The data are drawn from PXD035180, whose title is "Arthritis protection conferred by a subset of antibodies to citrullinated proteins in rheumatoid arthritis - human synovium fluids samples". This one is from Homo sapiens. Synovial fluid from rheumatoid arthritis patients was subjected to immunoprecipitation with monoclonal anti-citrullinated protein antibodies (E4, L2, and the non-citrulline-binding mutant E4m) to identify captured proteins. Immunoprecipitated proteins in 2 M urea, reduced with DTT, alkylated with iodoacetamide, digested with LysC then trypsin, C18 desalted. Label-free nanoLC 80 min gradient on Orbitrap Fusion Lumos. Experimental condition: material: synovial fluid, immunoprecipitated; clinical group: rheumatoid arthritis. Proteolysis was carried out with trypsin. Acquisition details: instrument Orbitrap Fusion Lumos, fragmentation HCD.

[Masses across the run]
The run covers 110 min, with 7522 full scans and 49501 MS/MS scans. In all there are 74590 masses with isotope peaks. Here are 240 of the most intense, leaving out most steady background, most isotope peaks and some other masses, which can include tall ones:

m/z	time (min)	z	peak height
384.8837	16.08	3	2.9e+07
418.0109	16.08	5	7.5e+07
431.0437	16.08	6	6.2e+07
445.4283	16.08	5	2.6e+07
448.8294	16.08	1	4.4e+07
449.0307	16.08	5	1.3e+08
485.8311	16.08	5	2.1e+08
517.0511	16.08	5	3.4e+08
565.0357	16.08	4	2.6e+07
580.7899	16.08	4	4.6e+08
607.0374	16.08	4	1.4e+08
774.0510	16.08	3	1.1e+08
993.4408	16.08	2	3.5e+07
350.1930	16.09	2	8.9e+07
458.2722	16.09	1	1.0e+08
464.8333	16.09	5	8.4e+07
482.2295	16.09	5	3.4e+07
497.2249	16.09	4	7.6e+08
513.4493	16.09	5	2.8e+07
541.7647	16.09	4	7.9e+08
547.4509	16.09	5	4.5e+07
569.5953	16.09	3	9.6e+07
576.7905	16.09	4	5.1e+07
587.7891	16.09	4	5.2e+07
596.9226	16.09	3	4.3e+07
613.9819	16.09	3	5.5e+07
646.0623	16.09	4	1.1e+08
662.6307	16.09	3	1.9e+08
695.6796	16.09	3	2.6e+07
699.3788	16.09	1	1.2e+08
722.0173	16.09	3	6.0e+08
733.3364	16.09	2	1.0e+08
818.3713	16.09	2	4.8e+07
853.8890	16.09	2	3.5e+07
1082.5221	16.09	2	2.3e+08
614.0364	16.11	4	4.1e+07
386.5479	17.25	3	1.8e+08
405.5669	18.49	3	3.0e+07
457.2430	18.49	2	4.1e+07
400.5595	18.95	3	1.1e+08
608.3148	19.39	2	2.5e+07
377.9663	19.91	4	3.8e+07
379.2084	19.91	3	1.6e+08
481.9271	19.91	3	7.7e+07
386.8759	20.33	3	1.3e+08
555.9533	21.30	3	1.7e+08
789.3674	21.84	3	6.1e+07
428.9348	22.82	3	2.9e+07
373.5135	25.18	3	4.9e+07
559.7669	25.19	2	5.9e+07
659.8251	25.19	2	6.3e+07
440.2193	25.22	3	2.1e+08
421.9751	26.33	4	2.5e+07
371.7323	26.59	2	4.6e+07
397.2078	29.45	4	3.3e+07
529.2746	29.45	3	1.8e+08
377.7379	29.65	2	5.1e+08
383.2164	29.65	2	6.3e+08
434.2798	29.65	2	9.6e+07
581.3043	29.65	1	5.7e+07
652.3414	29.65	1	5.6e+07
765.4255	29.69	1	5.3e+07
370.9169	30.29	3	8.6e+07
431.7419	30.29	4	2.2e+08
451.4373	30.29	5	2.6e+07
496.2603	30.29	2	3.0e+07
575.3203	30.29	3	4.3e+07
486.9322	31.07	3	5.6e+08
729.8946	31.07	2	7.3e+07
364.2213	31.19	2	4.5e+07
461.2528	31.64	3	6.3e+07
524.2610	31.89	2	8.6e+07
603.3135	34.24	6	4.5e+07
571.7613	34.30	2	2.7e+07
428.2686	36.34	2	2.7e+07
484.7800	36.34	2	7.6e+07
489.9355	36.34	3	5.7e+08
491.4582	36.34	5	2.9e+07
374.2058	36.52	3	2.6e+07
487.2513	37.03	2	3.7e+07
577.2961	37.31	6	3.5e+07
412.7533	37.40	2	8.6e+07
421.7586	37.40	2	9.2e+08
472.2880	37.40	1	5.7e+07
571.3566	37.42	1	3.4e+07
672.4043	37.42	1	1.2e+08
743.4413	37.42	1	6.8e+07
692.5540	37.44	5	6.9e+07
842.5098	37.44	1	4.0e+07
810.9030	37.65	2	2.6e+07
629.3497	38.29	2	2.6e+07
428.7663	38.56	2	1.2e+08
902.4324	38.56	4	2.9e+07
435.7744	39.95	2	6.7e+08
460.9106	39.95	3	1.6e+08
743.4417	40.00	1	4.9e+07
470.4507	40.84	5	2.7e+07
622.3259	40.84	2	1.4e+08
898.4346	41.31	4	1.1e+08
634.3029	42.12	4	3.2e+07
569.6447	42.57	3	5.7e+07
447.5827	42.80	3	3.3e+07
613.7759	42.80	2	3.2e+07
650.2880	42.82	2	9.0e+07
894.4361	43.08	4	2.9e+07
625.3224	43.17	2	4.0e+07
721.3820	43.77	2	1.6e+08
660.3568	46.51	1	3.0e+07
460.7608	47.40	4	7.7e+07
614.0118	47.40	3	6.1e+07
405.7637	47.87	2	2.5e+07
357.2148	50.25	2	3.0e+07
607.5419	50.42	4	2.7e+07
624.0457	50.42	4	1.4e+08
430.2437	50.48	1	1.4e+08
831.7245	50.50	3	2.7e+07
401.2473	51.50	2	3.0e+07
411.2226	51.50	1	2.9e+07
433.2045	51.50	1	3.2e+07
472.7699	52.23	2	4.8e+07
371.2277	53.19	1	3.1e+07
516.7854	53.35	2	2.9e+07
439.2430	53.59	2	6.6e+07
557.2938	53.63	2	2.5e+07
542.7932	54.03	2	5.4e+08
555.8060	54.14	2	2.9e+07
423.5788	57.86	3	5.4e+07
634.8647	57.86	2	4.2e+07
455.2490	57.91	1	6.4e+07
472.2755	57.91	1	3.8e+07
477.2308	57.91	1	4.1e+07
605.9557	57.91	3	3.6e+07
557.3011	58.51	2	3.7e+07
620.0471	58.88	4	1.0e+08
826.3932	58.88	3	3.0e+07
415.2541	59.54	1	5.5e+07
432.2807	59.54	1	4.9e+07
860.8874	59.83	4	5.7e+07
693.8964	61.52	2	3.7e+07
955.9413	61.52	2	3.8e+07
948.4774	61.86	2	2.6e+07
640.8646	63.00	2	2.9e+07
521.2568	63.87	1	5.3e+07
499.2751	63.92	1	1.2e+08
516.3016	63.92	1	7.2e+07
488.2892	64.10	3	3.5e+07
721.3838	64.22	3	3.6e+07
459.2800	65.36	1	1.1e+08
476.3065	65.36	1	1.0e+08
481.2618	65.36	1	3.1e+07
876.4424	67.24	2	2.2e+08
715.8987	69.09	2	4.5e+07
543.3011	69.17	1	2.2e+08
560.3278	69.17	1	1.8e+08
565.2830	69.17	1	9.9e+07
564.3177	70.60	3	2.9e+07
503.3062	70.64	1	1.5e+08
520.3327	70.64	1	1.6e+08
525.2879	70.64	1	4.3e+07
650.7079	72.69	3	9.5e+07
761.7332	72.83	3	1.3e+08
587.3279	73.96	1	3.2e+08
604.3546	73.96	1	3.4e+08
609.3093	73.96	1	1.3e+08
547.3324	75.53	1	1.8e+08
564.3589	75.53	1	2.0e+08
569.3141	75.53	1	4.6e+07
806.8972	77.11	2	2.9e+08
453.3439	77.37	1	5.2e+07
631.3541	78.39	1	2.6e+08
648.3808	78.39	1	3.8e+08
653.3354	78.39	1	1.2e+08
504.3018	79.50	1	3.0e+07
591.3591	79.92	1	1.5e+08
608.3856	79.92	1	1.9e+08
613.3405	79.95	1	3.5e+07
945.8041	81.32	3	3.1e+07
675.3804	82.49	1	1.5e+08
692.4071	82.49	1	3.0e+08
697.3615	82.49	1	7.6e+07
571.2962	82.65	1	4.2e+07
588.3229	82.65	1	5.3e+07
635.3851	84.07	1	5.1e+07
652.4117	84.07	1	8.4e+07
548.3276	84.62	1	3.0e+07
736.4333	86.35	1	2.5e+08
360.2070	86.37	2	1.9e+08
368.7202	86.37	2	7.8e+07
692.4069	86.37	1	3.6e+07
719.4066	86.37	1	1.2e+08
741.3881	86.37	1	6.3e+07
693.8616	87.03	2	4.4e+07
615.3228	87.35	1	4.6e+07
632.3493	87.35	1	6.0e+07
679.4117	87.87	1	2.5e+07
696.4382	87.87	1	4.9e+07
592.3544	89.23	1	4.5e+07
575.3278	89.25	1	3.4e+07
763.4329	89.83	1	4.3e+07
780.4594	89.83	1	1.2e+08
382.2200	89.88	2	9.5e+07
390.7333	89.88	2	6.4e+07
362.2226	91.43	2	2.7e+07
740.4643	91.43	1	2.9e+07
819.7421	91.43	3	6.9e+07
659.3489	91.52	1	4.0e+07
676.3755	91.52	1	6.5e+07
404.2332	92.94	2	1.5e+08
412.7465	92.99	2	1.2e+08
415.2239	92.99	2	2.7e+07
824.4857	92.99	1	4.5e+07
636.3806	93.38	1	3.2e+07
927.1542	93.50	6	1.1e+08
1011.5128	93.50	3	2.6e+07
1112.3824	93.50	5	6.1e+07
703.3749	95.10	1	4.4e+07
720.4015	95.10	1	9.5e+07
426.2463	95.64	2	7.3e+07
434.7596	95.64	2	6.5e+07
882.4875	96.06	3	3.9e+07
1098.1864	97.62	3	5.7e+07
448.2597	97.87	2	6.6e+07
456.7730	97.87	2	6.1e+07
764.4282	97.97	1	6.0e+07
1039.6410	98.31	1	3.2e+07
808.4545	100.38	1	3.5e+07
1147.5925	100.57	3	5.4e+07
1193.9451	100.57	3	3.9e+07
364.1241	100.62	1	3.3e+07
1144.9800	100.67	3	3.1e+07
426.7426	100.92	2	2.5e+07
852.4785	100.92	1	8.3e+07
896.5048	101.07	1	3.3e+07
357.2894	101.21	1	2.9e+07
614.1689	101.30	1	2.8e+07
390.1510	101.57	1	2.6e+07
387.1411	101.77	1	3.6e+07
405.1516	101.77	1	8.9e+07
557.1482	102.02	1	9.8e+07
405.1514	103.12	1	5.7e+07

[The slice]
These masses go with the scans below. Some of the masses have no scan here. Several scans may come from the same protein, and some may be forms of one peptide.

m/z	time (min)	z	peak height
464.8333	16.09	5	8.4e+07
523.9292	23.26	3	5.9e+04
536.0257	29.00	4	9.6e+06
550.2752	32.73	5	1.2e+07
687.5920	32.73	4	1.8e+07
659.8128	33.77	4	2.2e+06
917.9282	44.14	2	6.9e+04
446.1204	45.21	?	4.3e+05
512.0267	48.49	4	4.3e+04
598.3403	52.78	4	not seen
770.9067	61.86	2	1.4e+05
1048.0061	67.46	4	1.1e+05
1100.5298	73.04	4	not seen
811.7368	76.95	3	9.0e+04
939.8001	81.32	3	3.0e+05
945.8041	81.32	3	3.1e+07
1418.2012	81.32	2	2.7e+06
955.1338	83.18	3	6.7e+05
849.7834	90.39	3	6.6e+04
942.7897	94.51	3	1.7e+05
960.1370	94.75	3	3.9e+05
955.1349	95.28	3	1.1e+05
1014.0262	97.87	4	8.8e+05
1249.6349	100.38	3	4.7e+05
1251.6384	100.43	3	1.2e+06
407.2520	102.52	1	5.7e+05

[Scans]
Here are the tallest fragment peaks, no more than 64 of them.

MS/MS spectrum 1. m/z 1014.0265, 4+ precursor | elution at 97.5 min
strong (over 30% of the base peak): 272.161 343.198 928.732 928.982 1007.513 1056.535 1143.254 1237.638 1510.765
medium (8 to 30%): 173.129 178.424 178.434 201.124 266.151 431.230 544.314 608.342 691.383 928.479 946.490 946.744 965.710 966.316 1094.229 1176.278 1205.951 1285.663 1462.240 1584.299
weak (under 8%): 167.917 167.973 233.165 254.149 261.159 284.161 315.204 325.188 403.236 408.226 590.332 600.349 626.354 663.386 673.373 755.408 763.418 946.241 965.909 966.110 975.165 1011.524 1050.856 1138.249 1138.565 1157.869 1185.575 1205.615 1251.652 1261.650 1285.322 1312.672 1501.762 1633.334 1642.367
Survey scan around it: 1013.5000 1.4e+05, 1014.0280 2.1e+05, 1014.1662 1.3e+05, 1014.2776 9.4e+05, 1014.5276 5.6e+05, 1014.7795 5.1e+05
Explained peaks: 173.129 (a2); 201.124 (b2); 233.165 (internal FI-28); 254.149 (b3-18); 261.159 (internal FI); 266.151 (internal PSV-18); 272.161 (b3); 284.161 (internal PSV); 315.204 (a4); 325.188 (b4-18); 343.198 (b4); 408.226 (internal FIF); 431.230 (internal PSVF); 544.314 (internal PSVFI); 600.349 (y5); 608.342 (b7-18); 626.354 (b7); 691.383 (internal PSVFIF); 755.408 (b8-18); 763.418 (y6); 946.241 (y34^4+); 946.490 (y34^4+ isotope); 946.744 (y34^4+ 2nd isotope); 975.165 (y26^3+); 1007.513 (y27^3+); 1056.535 (y28^3+); 1094.229 (y29^3+); 1138.565 (y9); 1143.254 (y30^3+); 1176.278 (y31^3+); 1237.638 (y33^3+); 1251.652 (y10); 1312.672 (y23^2+); 1462.240 (y26^2+); 1501.762 (y27-18^2+); 1510.765 (y27^2+); 1584.299 (y28^2+)
Putative peptide: TVAAPSVFIFPPSDEQLKSGTASVVC(+57.02)LLNNFYPREAK
Chance of being right: 0.90
Alternative assignments: -

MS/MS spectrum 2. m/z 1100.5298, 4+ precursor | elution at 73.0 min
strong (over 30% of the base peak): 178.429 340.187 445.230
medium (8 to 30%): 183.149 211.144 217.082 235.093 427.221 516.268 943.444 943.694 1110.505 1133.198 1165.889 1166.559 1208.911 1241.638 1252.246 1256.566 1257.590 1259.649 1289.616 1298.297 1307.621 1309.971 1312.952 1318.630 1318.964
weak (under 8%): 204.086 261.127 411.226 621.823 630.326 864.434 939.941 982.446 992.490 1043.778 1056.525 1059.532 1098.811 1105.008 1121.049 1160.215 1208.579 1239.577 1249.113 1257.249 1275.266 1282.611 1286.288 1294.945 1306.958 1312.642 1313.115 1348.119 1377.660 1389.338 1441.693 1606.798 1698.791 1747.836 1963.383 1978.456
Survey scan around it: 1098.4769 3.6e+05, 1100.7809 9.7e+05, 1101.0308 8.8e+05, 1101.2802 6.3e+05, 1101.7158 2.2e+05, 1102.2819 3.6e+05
Explained peaks: none
Putative peptide: no peptide assigned

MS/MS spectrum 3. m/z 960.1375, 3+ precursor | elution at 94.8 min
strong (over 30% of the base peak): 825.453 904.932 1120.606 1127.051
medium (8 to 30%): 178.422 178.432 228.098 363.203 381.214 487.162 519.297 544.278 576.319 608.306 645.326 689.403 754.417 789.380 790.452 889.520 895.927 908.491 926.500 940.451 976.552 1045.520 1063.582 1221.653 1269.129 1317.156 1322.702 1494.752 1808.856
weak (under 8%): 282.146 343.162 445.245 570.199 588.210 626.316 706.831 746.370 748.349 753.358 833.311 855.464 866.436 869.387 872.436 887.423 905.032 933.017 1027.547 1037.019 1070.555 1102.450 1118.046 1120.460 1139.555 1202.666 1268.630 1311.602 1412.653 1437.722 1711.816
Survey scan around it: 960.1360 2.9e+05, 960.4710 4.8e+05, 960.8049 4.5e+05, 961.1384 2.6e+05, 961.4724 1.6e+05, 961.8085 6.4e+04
Explained peaks: 228.098 (b2-18); 282.146 (internal PPS); 343.162 (b3); 381.214 (internal PPSV); 445.245 (internal YPLA); 487.162 (internal PGC(+57.02)GD); 519.297 (y4); 544.278 (internal PPSVY); 576.319 (y5); 588.210 (internal PGC(+57.02)GDT); 608.306 (b6-18); 626.316 (b6); 689.403 (y6); 789.380 (b7); 790.452 (y7); 889.520 (y8); 895.927 (y18-18^2+); 904.932 (y18^2+); 940.451 (y19^2+); 976.552 (y9); 1045.520 (y21^2+); 1063.582 (y10); 1070.555 (b10); 1118.046 (y22-18^2+); 1120.606 (y11); 1127.051 (y22^2+); 1221.653 (y12); 1268.630 (y25^2+); 1269.129 (y25^2+ isotope); 1317.156 (y26^2+); 1322.702 (y13); 1437.722 (y14); 1494.752 (y15); 1711.816 (y17); 1808.856 (y18)
Putative peptide: (+43.01)-TTPPSVYPLAPGC(+57.02)GDTTGSSVTLGC(+57.02)LVK
Chance of being right: 0.65
Alternative assignments: -

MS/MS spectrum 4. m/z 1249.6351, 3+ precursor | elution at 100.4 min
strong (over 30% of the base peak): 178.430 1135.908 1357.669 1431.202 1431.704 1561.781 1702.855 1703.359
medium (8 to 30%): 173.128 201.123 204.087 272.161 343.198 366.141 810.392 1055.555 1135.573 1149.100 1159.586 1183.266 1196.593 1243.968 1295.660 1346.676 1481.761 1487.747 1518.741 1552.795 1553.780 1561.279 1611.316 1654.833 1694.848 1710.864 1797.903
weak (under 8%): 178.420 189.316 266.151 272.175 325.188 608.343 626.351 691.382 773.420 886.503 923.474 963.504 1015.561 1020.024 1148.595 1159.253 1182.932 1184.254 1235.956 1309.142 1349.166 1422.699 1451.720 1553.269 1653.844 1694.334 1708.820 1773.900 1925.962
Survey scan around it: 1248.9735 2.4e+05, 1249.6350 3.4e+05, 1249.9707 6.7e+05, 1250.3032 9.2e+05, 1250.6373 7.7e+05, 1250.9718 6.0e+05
Compared with scan 1, the neutral mass is about 306.19 Da lighter. The peaks in common include that scan's b2, b3, b4 and b7. Shifted by that mass, divided by the ion's charge: scan 1's y26^2+ to 1309.142 (y23^2+ here), y27^2+ to 1357.669 (y24^2+ here), y28^2+ to 1431.202 (y25^2+ here).
Explained peaks: 173.128 (a2); 201.123 (b2); 272.161 (b3); 272.175 (y2); 325.188 (b4-18); 343.198 (b4); 608.343 (b7-18); 626.351 (b7); 691.382 (internal PSVFIF); 773.420 (b8); 810.392 (y6); 886.503 (b9); 923.474 (y7); 963.504 (y17^2+); 1015.561 (b10-18); 1148.595 (y20^2+); 1149.100 (y20^2+ isotope); 1159.253 (y31^3+); 1159.586 (y31^3+ isotope); 1182.932 (y32^3+); 1183.266 (y32^3+ isotope); 1196.593 (y9); 1243.968 (parent-17^3+); 1295.660 (y10); 1309.142 (y23^2+); 1349.166 (y24-17^2+); 1357.669 (y24^2+); 1422.699 (y25-17^2+); 1431.202 (y25^2+); 1431.704 (y25^2+ isotope); 1451.720 (b14); 1481.761 (y12); 1487.747 (y26^2+); 1552.795 (y13); 1561.279 (y27^2+); 1561.781 (y27^2+ isotope); 1653.844 (y14); 1694.334 (y30-17^2+); 1694.848 (y30-17^2+ isotope); 1702.855 (y30^2+); 1703.359 (y30^2+ isotope); 1708.820 (b16); 1710.864 (y15); 1773.900 (y32^2+); 1797.903 (y16)
Putative peptide: TVAAPSVFIFPPSDEQLKSGTASVVC(+57.02)LLNNFYPR plus a sodium ion in place of a proton (+21.982 Da), site not determined
Chance of being right: 0.90
Alternative assignments: -

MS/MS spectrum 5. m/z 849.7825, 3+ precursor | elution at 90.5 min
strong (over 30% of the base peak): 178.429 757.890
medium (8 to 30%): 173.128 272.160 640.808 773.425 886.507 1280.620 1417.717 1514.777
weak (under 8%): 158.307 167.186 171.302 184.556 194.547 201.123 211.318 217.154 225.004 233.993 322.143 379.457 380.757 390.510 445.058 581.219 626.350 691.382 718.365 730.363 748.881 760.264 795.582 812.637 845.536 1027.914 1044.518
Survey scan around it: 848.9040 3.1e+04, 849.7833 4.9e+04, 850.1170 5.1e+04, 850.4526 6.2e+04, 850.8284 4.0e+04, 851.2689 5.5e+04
Against scan 1, this peptide measures about 1505.75 Da lighter. Recurring here: that scan's b2, b3 and b7. Shifted by that mass, divided by the ion's charge: that scan's y27^2+ to 757.890 (y15^2+ here).
Explained peaks: 173.128 (a2); 201.123 (b2); 217.154 (y2); 272.160 (b3); 626.350 (b7); 691.382 (internal PSVFIF); 748.881 (y15-18^2+); 757.890 (y15^2+); 773.425 (b8); 886.507 (b9); 1417.717 (y14); 1514.777 (y15)
Putative peptide: TVAAPSVFIFPPSDEQLKSGTASVV
Chance of being right: 0.90
Alternative assignments: -

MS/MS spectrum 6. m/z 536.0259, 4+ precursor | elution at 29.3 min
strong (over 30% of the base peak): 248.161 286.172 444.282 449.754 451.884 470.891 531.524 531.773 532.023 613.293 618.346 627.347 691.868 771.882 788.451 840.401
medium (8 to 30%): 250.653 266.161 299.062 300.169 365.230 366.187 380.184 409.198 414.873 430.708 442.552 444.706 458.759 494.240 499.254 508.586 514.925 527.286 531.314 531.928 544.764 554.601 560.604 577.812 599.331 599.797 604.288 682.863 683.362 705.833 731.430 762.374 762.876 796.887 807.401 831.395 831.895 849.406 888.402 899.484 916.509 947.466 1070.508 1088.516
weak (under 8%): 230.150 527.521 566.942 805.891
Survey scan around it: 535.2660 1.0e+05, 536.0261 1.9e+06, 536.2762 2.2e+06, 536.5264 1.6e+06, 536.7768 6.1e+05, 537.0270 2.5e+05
Explained peaks: 230.150 (y2-18); 248.161 (y2); 266.161 (b2); 300.169 (b5^2+); 365.230 (b3); 380.184 (b6^2+); 409.198 (b10^3+); 444.282 (y4); 444.706 (b7^2+); 449.754 (y9-18^2+); 451.884 (b11^3+); 458.759 (y9^2+); 470.891 (b12^3+); 494.240 (b8^2+); 508.586 (b13^3+); 514.925 (y14^3+); 527.286 (y10^2+); 531.314 (y5); 531.524 (parent-18^4+); 531.773 (parent-17^4+); 532.023 (parent-17^4+ isotope); 544.764 (b9^2+); 577.812 (y11^2+); 599.331 (b5); 604.288 (b10-18^2+); 613.293 (b10^2+); 618.346 (y6); 627.347 (y12^2+); 682.863 (y13-18^2+); 683.362 (y13-18^2+ isotope); 691.868 (y13^2+); 705.833 (b12^2+); 731.430 (y7); 762.374 (b13^2+); 762.876 (y14-18^2+); 771.882 (y14^2+); 788.451 (y8); 796.887 (b14-18^2+); 805.891 (b14^2+); 807.401 (y15^2+); 840.401 (b15-18^2+); 849.406 (b15^2+); 888.402 (b7); 899.484 (y9-17); 916.509 (y9); 947.466 (b17^2+); 1070.508 (b9-18); 1088.516 (b9)
Putative peptide: HKVYAC(+57.02)EVTHQGLSSPVTK
Chance of being right: 0.99
Alternative assignments: -

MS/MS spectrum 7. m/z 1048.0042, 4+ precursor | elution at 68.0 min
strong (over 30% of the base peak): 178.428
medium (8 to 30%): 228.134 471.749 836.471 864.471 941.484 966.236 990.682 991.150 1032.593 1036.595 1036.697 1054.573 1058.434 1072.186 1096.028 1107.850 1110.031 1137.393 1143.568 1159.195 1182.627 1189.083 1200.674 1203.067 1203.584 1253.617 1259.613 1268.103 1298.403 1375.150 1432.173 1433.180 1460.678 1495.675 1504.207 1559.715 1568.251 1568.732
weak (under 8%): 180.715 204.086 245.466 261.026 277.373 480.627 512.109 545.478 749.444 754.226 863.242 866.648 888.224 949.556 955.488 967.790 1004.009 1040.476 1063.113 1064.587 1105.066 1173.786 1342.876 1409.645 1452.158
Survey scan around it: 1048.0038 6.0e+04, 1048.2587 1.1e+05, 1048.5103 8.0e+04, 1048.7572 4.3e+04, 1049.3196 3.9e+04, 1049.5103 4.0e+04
Explained peaks: 228.134 (b2); 749.444 (y7); 836.471 (y8); 941.484 (b8); 949.556 (y9); 1036.595 (y10); 1054.573 (b9); 1096.028 (y20^2+); 1182.627 (b10); 1189.083 (y22^2+); 1253.617 (y23^2+); 1375.150 (y25^2+); 1432.173 (y26^2+); 1452.158 (y27-17^2+); 1460.678 (y27^2+); 1495.675 (b27^2+); 1504.207 (y28^2+); 1559.715 (y29-17^2+); 1568.251 (y29^2+)
Putative peptide: VQWKVDNALQSGNS(+27.99)QESVTEQDSKDSTYSLSSTLTLSK
Chance of being right: 0.10
Alternative assignments: VQWKVDNALQSGNSQESVTEQDSKDSTYS(+27.99)LSSTLTLSK, 0.05; VQWKVDNALQSGNSQESVTEQDSKDS(+27.99)TYSLSSTLTLSK, 0.05; VQWKVDNALQSGNSQESVTEQDS(+27.99)KDSTYSLSSTLTLSK, 0.05

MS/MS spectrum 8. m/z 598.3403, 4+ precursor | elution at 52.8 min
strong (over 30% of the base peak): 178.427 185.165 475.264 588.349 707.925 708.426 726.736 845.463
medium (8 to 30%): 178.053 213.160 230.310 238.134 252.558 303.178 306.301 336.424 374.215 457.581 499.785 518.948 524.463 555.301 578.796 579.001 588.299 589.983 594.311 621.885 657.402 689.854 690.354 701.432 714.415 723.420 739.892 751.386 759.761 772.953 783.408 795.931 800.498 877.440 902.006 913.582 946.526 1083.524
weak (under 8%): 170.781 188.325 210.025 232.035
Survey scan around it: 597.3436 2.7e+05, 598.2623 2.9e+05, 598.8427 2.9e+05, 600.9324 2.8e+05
Explained peaks: 185.165 (a2); 213.160 (b2); 238.134 (y5^2+); 303.178 (y3); 374.215 (y4); 475.264 (y5); 588.349 (y6); 621.885 (y12^2+); 657.402 (y13^2+); 701.432 (y7); 707.925 (y14^2+); 708.426 (y14^2+ isotope); 726.736 (y21^3+); 759.761 (y22^3+); 795.931 (b15^2+); 800.498 (y8); 845.463 (b16^2+); 877.440 (b8); 902.006 (b17^2+); 913.582 (y9)
Putative peptide: IVSGKDYNVTANSKLVIITAGAR
Chance of being right: 0.99
Alternative assignments: -

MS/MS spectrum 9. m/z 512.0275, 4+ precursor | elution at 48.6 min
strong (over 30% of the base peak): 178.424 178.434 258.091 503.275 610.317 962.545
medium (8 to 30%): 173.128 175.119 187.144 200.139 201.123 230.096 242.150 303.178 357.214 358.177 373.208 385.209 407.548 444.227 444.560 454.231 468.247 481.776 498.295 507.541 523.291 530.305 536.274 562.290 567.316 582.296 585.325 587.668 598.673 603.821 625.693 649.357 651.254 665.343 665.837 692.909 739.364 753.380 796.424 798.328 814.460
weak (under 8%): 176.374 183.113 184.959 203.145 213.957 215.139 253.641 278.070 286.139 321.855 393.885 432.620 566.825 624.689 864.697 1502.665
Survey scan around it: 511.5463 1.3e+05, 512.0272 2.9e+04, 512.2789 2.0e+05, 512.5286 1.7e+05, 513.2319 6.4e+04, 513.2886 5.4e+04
Explained peaks: 175.119 (y1); 253.641 (y4-17^2+); 286.139 (b3); 357.214 (a4); 385.209 (b4); 481.776 (y8^2+); 498.295 (b5); 523.291 (y4); 567.316 (b6-18); 585.325 (b6); 610.317 (y10^2+); 665.343 (y11-18^2+); 665.837 (y11-17^2+); 753.380 (b14-17^2+); 962.545 (y8)
Putative peptide: LGDVISIQPC(+57.02)PDVKYGKR
Chance of being right: 0.90
Alternative assignments: -
Apparently also in the isolation window: QVFLYPEK (2+, m/z 512.28): 373.208 (y3); 536.274 (y4); 649.357 (y5); 796.424 (y6)

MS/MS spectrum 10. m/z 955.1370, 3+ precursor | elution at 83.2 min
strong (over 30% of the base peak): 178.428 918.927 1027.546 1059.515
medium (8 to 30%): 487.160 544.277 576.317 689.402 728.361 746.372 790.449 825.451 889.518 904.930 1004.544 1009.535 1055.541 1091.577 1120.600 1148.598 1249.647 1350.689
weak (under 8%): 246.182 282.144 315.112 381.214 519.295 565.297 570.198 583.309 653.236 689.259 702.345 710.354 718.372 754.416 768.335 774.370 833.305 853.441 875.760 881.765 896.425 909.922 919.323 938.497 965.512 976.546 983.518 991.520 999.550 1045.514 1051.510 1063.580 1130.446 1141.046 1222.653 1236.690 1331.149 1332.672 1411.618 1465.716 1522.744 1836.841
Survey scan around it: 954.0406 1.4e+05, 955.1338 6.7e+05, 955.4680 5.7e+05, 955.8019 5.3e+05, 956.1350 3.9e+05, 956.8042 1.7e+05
Explained peaks: 246.182 (y2); 282.144 (b3-18); 315.112 (internal PGC(+57.02)); 381.214 (internal PPSV); 487.160 (internal PGC(+57.02)GD); 519.295 (y4); 544.277 (internal PPSVY); 565.297 (b6-18); 576.317 (y5); 583.309 (b6); 689.402 (y6); 728.361 (b7-18); 746.372 (b7); 790.449 (y7); 889.518 (y8); 909.922 (y18-18^2+); 918.927 (y18^2+); 938.497 (b9-18); 999.550 (a10); 1004.544 (y9); 1009.535 (b10-18); 1027.546 (b10); 1059.515 (y21^2+); 1091.577 (y10); 1141.046 (y22^2+); 1148.598 (y11); 1249.647 (y12); 1331.149 (y26^2+); 1332.672 (y13-18); 1350.689 (y13); 1465.716 (y14); 1522.744 (y15); 1836.841 (y18)
Putative peptide: TTPPSVYPLAPGC(+57.02)GDTTGSS(+27.99)VTLGC(+57.02)LVK
Chance of being right: 0.50
Alternative assignments: TTPPSVYPLAPGC(+57.02)GDTTGS(+27.99)SVTLGC(+57.02)LVK, 0.35; TTPPSVYPLAPGC(+57.02)GDTT(+27.99)GSSVTLGC(+57.02)LVK, 0.05

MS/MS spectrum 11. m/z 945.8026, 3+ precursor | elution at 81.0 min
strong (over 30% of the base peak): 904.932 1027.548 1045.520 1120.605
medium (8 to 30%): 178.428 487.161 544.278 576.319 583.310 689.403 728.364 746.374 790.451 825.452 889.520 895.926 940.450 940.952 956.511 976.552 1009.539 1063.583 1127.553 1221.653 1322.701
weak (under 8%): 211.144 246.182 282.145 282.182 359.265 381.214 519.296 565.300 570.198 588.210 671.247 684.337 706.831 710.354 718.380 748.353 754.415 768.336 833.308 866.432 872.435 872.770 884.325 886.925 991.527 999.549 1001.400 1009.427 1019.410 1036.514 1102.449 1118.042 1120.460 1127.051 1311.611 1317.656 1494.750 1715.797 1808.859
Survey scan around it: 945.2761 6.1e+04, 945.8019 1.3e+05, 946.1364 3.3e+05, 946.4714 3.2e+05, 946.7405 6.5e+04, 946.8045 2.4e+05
Explained peaks: 211.144 (internal PL); 246.182 (y2); 282.145 (b3-18); 282.182 (internal PLA); 359.265 (y3); 381.214 (internal PPSV); 487.161 (internal PGC(+57.02)GD); 519.296 (y4); 544.278 (internal PPSVY); 565.300 (b6-18); 576.319 (y5); 583.310 (b6); 588.210 (internal PGC(+57.02)GDT); 689.403 (y6); 718.380 (a7); 728.364 (b7-18); 746.374 (b7); 790.451 (y7); 889.520 (y8); 895.926 (y18-18^2+); 904.932 (y18^2+); 940.450 (y19^2+); 940.952 (y19^2+ isotope); 956.511 (b9); 976.552 (y9); 999.549 (a10); 1009.539 (b10-18); 1027.548 (b10); 1036.514 (y21-18^2+); 1045.520 (y21^2+); 1063.583 (y10); 1118.042 (y22-18^2+); 1120.605 (y11); 1127.051 (y22^2+); 1127.553 (y22^2+ isotope); 1221.653 (y12); 1322.701 (y13); 1494.750 (y15); 1715.797 (b17); 1808.859 (y18)
Putative peptide: TTPPSVYPLAPGC(+57.02)GDTTGSSVTLGC(+57.02)LVK
Chance of being right: 0.99
Alternative assignments: -

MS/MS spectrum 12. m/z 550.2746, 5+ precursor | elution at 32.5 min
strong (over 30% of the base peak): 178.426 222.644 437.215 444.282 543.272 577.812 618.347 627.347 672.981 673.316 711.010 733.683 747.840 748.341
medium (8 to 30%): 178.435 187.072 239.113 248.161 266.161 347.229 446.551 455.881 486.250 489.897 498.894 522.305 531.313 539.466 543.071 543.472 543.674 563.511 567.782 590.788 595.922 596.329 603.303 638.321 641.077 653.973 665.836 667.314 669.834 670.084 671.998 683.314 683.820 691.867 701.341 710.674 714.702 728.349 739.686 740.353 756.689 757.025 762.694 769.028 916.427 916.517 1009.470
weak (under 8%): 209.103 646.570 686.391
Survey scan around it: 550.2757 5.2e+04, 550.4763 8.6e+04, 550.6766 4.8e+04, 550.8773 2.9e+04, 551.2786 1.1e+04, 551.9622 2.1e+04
Compared with scan 6, the neutral mass is about 606.26 Da heavier. Recurring here: that scan's y2, y4, y5, y6, y9, y11^2+, y12^2+ and y13^2+. Shifted by that mass, divided by the ion's charge: that scan's b5^2+ to 603.303 (b10^2+ here), b6^2+ to 683.314 (b11^2+ here), b7^2+ to 747.840 (b12^2+ here), b10^2+ to 916.427 (b15^2+ here), b11^3+ to 653.973 (b16^3+ here).
Explained peaks: 187.072 (b2); 222.644 (y4^2+); 239.113 (internal TH); 248.161 (y2); 266.161 (y5^2+); 347.229 (y3); 444.282 (y4); 455.881 (b11^3+); 486.250 (b8^2+); 498.894 (b12^3+); 531.313 (y5); 567.782 (b9^2+); 577.812 (y11^2+); 603.303 (b10^2+); 618.347 (y6); 627.347 (y12^2+); 653.973 (b16^3+); 672.981 (b17^3+); 673.316 (b17^3+ isotope); 683.314 (b11^2+); 683.820 (b11^2+ isotope); 691.867 (y13^2+); 710.674 (b18^3+); 711.010 (b18^3+ isotope); 739.686 (b19^3+); 747.840 (b12^2+); 748.341 (b12^2+ isotope); 916.427 (b15^2+); 916.517 (y9)
Putative peptide: ADYEKHKVYAC(+57.02)EVTHQGLSSPVTK
Chance of being right: 0.99
Alternative assignments: -

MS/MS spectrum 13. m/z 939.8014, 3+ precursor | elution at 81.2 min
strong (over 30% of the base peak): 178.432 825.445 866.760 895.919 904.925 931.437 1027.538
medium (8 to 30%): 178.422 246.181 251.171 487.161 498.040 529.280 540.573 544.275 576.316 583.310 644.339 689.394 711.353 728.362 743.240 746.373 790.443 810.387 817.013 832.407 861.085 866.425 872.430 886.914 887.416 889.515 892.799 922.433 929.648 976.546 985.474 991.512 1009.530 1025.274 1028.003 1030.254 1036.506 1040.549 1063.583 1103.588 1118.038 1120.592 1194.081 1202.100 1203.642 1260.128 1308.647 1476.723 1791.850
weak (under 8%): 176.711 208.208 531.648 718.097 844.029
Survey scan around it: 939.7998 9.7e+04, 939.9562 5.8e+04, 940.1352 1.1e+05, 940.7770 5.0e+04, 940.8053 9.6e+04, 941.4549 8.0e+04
Relative to scan 11, this peptide measures about 18.00 Da lighter. The peaks in common include that scan's y2, y5, y6, y7, y8, y9, y10 and y11. Moved by the same mass, divided by the ion's charge: scan 11's y12 to 1203.642, y15 to 1476.723, y18^2+ to 895.919, y19^2+ to 931.437, y21^2+ to 1036.506.
Explained peaks: 246.181 (y2); 487.161 (internal PGC(+57.02)GD); 544.275 (internal PPSVY); 576.316 (y5); 583.310 (b6); 644.339 (y13-17^2+); 689.394 (y6); 728.362 (b7-18); 746.373 (b7); 790.443 (y7); 872.430 (y26^3+); 886.914 (y18-18^2+); 887.416 (y18-17^2+); 889.515 (y8); 895.919 (y18^2+); 922.433 (y19-18^2+); 931.437 (y19^2+); 976.546 (y9); 1009.530 (b10-18); 1027.538 (b10); 1028.003 (y21-17^2+); 1036.506 (y21^2+); 1063.583 (y10); 1103.588 (y11-17); 1118.038 (y22^2+); 1120.592 (y11); 1202.100 (y24-18^2+); 1203.642 (y12); 1476.723 (y15)
Putative peptide: TTPPSVYPLAPGC(+57.02)GDTT(-18.01)GSSVTLGC(+57.02)LVK
Chance of being right: 0.75
Alternative assignments: TTPPSVYPLAPGC(+57.02)GDT(-18.01)TGSSVTLGC(+57.02)LVK, 0.05; TTPPSVYPLAPGC(+57.02)GD(-18.01)TTGSSVTLGC(+57.02)LVK, 0.05

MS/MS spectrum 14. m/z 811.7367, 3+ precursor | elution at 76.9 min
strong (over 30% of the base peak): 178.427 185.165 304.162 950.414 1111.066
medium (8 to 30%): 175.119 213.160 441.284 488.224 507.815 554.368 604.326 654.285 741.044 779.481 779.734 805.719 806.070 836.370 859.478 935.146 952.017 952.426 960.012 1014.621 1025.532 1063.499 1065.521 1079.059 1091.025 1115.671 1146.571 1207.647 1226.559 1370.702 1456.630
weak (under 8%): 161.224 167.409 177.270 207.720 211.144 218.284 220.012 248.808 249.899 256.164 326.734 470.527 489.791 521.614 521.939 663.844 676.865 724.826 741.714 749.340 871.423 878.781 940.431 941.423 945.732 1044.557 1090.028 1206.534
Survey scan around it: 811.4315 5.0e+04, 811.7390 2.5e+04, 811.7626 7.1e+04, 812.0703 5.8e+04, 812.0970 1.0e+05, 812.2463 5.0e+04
Explained peaks: none
Putative peptide: unidentified

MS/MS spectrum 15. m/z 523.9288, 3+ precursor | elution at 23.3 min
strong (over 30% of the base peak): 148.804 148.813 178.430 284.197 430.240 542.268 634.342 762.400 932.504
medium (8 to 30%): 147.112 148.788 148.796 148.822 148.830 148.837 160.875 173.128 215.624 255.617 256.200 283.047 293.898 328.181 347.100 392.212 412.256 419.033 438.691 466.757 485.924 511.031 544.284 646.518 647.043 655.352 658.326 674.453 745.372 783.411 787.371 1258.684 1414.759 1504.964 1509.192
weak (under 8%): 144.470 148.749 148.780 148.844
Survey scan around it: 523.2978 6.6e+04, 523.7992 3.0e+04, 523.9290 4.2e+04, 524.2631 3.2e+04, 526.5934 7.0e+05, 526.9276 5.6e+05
Explained peaks: 215.624 (y4^2+); 328.181 (b6^2+); 392.212 (b7^2+); 430.240 (y4); 542.268 (b5); 544.284 (y5); 655.352 (b6); 658.326 (y6); 783.411 (b7); 787.371 (y7)
Putative peptide: NRGVDLQENNPASR
Chance of being right: 0.90
Alternative assignments: -

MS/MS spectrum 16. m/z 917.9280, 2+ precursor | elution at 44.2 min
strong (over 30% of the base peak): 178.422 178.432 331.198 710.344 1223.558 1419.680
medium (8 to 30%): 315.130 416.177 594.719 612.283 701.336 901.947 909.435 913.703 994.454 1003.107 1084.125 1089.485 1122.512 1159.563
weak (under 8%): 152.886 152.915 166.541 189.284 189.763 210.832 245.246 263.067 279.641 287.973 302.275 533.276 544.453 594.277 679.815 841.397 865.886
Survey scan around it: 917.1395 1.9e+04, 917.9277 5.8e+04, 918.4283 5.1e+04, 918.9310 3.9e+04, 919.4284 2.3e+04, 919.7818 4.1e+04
Explained peaks: 315.130 (b3); 331.198 (y3); 416.177 (b4); 612.283 (y11^2+); 701.336 (y13-18^2+); 710.344 (y13^2+); 994.454 (y9); 1122.512 (y10); 1159.563 (y11-64); 1223.558 (y11); 1419.680 (y13)
Putative peptide: (+43.01)-VDGTPVTQGM(+15.99)ETTQPSK
Chance of being right: 0.35
Alternative assignments: -

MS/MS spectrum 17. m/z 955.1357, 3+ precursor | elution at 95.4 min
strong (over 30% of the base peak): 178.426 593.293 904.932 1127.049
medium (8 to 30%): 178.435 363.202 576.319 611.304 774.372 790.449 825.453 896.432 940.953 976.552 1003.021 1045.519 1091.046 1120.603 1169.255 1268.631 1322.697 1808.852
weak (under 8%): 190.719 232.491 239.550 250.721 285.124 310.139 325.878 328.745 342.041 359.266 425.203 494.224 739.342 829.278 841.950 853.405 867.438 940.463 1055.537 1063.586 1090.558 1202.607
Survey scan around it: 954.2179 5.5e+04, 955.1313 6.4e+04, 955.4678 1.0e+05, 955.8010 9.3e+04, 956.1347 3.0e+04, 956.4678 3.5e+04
Explained peaks: 310.139 (b3-18); 359.266 (y3); 425.203 (b4); 494.224 (b5-18); 576.319 (y5); 593.293 (b6-18); 611.304 (b6); 774.372 (b7); 790.449 (y7); 853.405 (b8-18); 904.932 (y18^2+); 976.552 (y9); 1045.519 (y21^2+); 1055.537 (b10); 1063.586 (y10); 1120.603 (y11); 1127.049 (y22^2+); 1268.631 (y25^2+); 1322.697 (y13); 1808.852 (y18)
Putative peptide: (+27.99)-TTPPSVYPLAPGC(+57.02)GDTTGSSVTLGC(+57.02)LVK
Chance of being right: 0.20
Alternative assignments: T(+27.99)TPPSVYPLAPGC(+57.02)GDTTGSSVTLGC(+57.02)LVK, 0.10; TT(+27.99)PPSVYPLAPGC(+57.02)GDTTGSSVTLGC(+57.02)LVK, 0.10

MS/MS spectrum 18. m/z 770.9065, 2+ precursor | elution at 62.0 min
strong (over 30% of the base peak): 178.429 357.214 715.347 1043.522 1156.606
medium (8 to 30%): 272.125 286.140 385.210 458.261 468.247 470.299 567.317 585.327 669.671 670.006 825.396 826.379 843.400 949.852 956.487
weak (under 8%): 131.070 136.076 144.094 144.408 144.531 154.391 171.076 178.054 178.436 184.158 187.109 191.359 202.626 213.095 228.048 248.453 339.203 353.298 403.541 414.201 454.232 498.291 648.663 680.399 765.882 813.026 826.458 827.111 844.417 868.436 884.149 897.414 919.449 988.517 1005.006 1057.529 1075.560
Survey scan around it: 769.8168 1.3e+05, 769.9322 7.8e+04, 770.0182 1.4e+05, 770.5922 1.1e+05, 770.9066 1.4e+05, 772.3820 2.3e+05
Compared with scan 9, this peptide measures about 504.28 Da lighter. Recurring here: scan 9's b3, b4, b5 and b6. Shifted by that mass: that scan's y8 to 458.261 (y4 here).
Explained peaks: 272.125 (internal GDV); 286.140 (b3); 339.203 (internal IQP); 357.214 (a4); 385.210 (b4); 458.261 (y4); 470.299 (a5); 498.291 (b5); 567.317 (b6-18); 585.327 (b6); 680.399 (b7-18); 715.347 (y6); 825.396 (y7-18); 826.379 (y7-17); 826.458 (b8); 843.400 (y7); 956.487 (y8); 1043.522 (y9); 1156.606 (y10)
Putative peptide: LGDVISIQPC(+57.02)PDVK
Chance of being right: 0.99
Alternative assignments: -

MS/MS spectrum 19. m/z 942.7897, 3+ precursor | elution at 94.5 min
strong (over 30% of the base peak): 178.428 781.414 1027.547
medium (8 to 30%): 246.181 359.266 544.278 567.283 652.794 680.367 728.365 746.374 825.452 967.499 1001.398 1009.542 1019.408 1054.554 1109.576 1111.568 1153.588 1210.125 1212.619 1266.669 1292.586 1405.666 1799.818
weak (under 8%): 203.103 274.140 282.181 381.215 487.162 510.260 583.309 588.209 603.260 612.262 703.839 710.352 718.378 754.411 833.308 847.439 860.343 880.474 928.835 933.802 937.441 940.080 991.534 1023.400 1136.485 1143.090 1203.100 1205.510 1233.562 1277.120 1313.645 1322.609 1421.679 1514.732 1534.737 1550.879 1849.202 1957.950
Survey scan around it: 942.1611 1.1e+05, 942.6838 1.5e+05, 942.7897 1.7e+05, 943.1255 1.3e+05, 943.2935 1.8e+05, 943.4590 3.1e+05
Against scan 11, the neutral mass is about 9.04 Da lighter. Recurring here: scan 11's b6, b7, b10, y2 and y3. Shifted by that mass: scan 11's y4 to 510.260, y5 to 567.283, y6 to 680.367, y7 to 781.414, y8 to 880.474.
Explained peaks: 203.103 (b2); 246.181 (y2); 274.140 (internal SSV); 282.181 (internal PLA); 359.266 (y3); 381.215 (internal PPSV); 487.162 (internal PGC(+57.02)GD); 510.260 (y4); 544.278 (internal PPSVY); 567.283 (y5); 583.309 (b6); 588.209 (internal PGC(+57.02)GDT); 680.367 (y6); 718.378 (a7); 728.365 (b7-18); 746.374 (b7); 781.414 (y7); 880.474 (y8); 1009.542 (b10-18); 1027.547 (b10); 1054.554 (y10); 1111.568 (y11); 1212.619 (y12); 1799.818 (y18)
Putative peptide: TTPPSVYPLAPGC(+57.02)GDTTGSSVTLGC(+47.98)LVK
Chance of being right: 0.90
Alternative assignments: -

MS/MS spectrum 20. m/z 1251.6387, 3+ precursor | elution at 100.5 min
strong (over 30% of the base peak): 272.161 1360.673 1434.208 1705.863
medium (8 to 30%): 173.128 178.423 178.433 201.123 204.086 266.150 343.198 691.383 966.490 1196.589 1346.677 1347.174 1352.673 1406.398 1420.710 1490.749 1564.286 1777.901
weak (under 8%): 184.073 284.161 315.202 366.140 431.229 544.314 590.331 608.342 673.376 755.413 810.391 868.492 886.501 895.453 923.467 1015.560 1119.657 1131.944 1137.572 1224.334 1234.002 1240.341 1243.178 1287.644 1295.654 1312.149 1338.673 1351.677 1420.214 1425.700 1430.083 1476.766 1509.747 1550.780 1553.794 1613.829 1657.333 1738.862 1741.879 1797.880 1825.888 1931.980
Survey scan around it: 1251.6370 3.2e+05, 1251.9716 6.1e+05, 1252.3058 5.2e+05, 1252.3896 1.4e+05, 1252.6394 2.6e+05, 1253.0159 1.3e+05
Against scan 4, the neutral mass is about 6.01 Da heavier. The peaks in common include that scan's b2, b3, b4, b9, y6, y7, y9 and y10. Moved by the same mass, divided by the ion's charge: that scan's y23^2+ to 1312.149, y24^2+ to 1360.673, y25^2+ to 1434.208, y26^2+ to 1490.749, y27^2+ to 1564.286.
Explained peaks: 173.128 (a2); 201.123 (b2); 266.150 (internal PSV-18); 272.161 (b3); 284.161 (internal PSV); 315.202 (a4); 343.198 (b4); 431.229 (internal PSVF); 544.314 (internal PSVFI); 608.342 (b7-18); 691.383 (internal PSVFIF); 755.413 (b8-18); 810.391 (y6); 868.492 (b9-18); 886.501 (b9); 923.467 (y7); 1015.560 (b10-18); 1196.589 (y9); 1295.654 (y10); 1312.149 (y23^2+); 1351.677 (y24-18^2+); 1360.673 (y24^2+); 1425.700 (y25-17^2+); 1434.208 (y25^2+); 1490.749 (y26^2+); 1509.747 (y12); 1564.286 (y27^2+); 1613.829 (y28^2+); 1657.333 (y29^2+); 1705.863 (y30^2+); 1738.862 (y15); 1825.888 (y16)
Putative peptide: TVAAPSVFIFPPSDEQLKSGTAS(+27.99)VVC(+57.02)LLNNFYPR
Chance of being right: 0.80
Alternative assignments: TVAAPSVFIFPPSDEQLKSGT(+27.99)ASVVC(+57.02)LLNNFYPR, 0.05

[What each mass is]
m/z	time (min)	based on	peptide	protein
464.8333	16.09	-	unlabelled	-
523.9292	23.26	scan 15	NRGVDLQENNPASR	RAB5C
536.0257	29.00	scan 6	HKVYAC(+57.02)EVTHQGLSSPVTK	Immunoglobulin kappa light chain (P0DOX7) (or a close relative)
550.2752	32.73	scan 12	ADYEKHKVYAC(+57.02)EVTHQGLSSPVTK	Immunoglobulin kappa light chain (P0DOX7) (or a close relative)
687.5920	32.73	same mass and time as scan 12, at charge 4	ADYEKHKVYAC(+57.02)EVTHQGLSSPVTK	Immunoglobulin kappa light chain (P0DOX7) (or a close relative)
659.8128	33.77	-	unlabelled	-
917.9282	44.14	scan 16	(+43.01)-VDGTPVTQGM(+15.99)ETTQPSK (only a guess)	-
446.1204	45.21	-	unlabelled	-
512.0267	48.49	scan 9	LGDVISIQPC(+57.02)PDVKYGKR	VCP
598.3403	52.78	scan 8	IVSGKDYNVTANSKLVIITAGAR	LDHA
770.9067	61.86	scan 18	LGDVISIQPC(+57.02)PDVK	VCP
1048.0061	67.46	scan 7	VQWKVDNALQSGNS(+27.99)QESVTEQDSKDSTYSLSSTLTLSK (only a guess)	Immunoglobulin kappa light chain (P0DOX7) (or a close relative), if the peptide is right
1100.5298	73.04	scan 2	unlabelled	-
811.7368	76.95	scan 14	unlabelled	-
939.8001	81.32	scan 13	TTPPSVYPLAPGC(+57.02)GDTT(-18.01)GSSVTLGC(+57.02)LVK (site uncertain)	-
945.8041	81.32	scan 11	TTPPSVYPLAPGC(+57.02)GDTTGSSVTLGC(+57.02)LVK	-
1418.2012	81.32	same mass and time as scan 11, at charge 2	TTPPSVYPLAPGC(+57.02)GDTTGSSVTLGC(+57.02)LVK	-
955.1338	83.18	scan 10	TTPPSVYPLAPGC(+57.02)GDTTGSS(+27.99)VTLGC(+57.02)LVK (site uncertain)	-
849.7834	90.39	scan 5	TVAAPSVFIFPPSDEQLKSGTASVV	Immunoglobulin kappa light chain (P0DOX7) (or a close relative)
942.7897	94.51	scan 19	TTPPSVYPLAPGC(+57.02)GDTTGSSVTLGC(+47.98)LVK	-
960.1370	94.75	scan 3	(+43.01)-TTPPSVYPLAPGC(+57.02)GDTTGSSVTLGC(+57.02)LVK (uncertain)	-
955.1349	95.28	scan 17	(+27.99)-TTPPSVYPLAPGC(+57.02)GDTTGSSVTLGC(+57.02)LVK (only a guess)	-
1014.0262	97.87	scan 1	TVAAPSVFIFPPSDEQLKSGTASVVC(+57.02)LLNNFYPREAK	Immunoglobulin kappa light chain (P0DOX7) (or a close relative)
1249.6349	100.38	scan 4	TVAAPSVFIFPPSDEQLKSGTASVVC(+57.02)LLNNFYPR + a sodium ion in place of a proton (+21.982 Da) (site open)	Immunoglobulin kappa light chain (P0DOX7) (or a close relative)
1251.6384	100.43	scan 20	TVAAPSVFIFPPSDEQLKSGTAS(+27.99)VVC(+57.02)LLNNFYPR (site uncertain)	Immunoglobulin kappa light chain (P0DOX7) (or a close relative)
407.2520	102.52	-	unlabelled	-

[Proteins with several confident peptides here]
- Scans 1, 4, 5, 6, 12 and 20: 5 peptides of Immunoglobulin kappa light chain (P0DOX7). These scans cover residues 109-145 and 184-207 of its 214 residues. Each could also come from a close relative. Scan 7 may belong here too.
- Scans 9 and 18: 2 peptides of Transitional endoplasmic reticulum ATPase (VCP, P55072). These scans cover residues 96-113 of its 806 residues.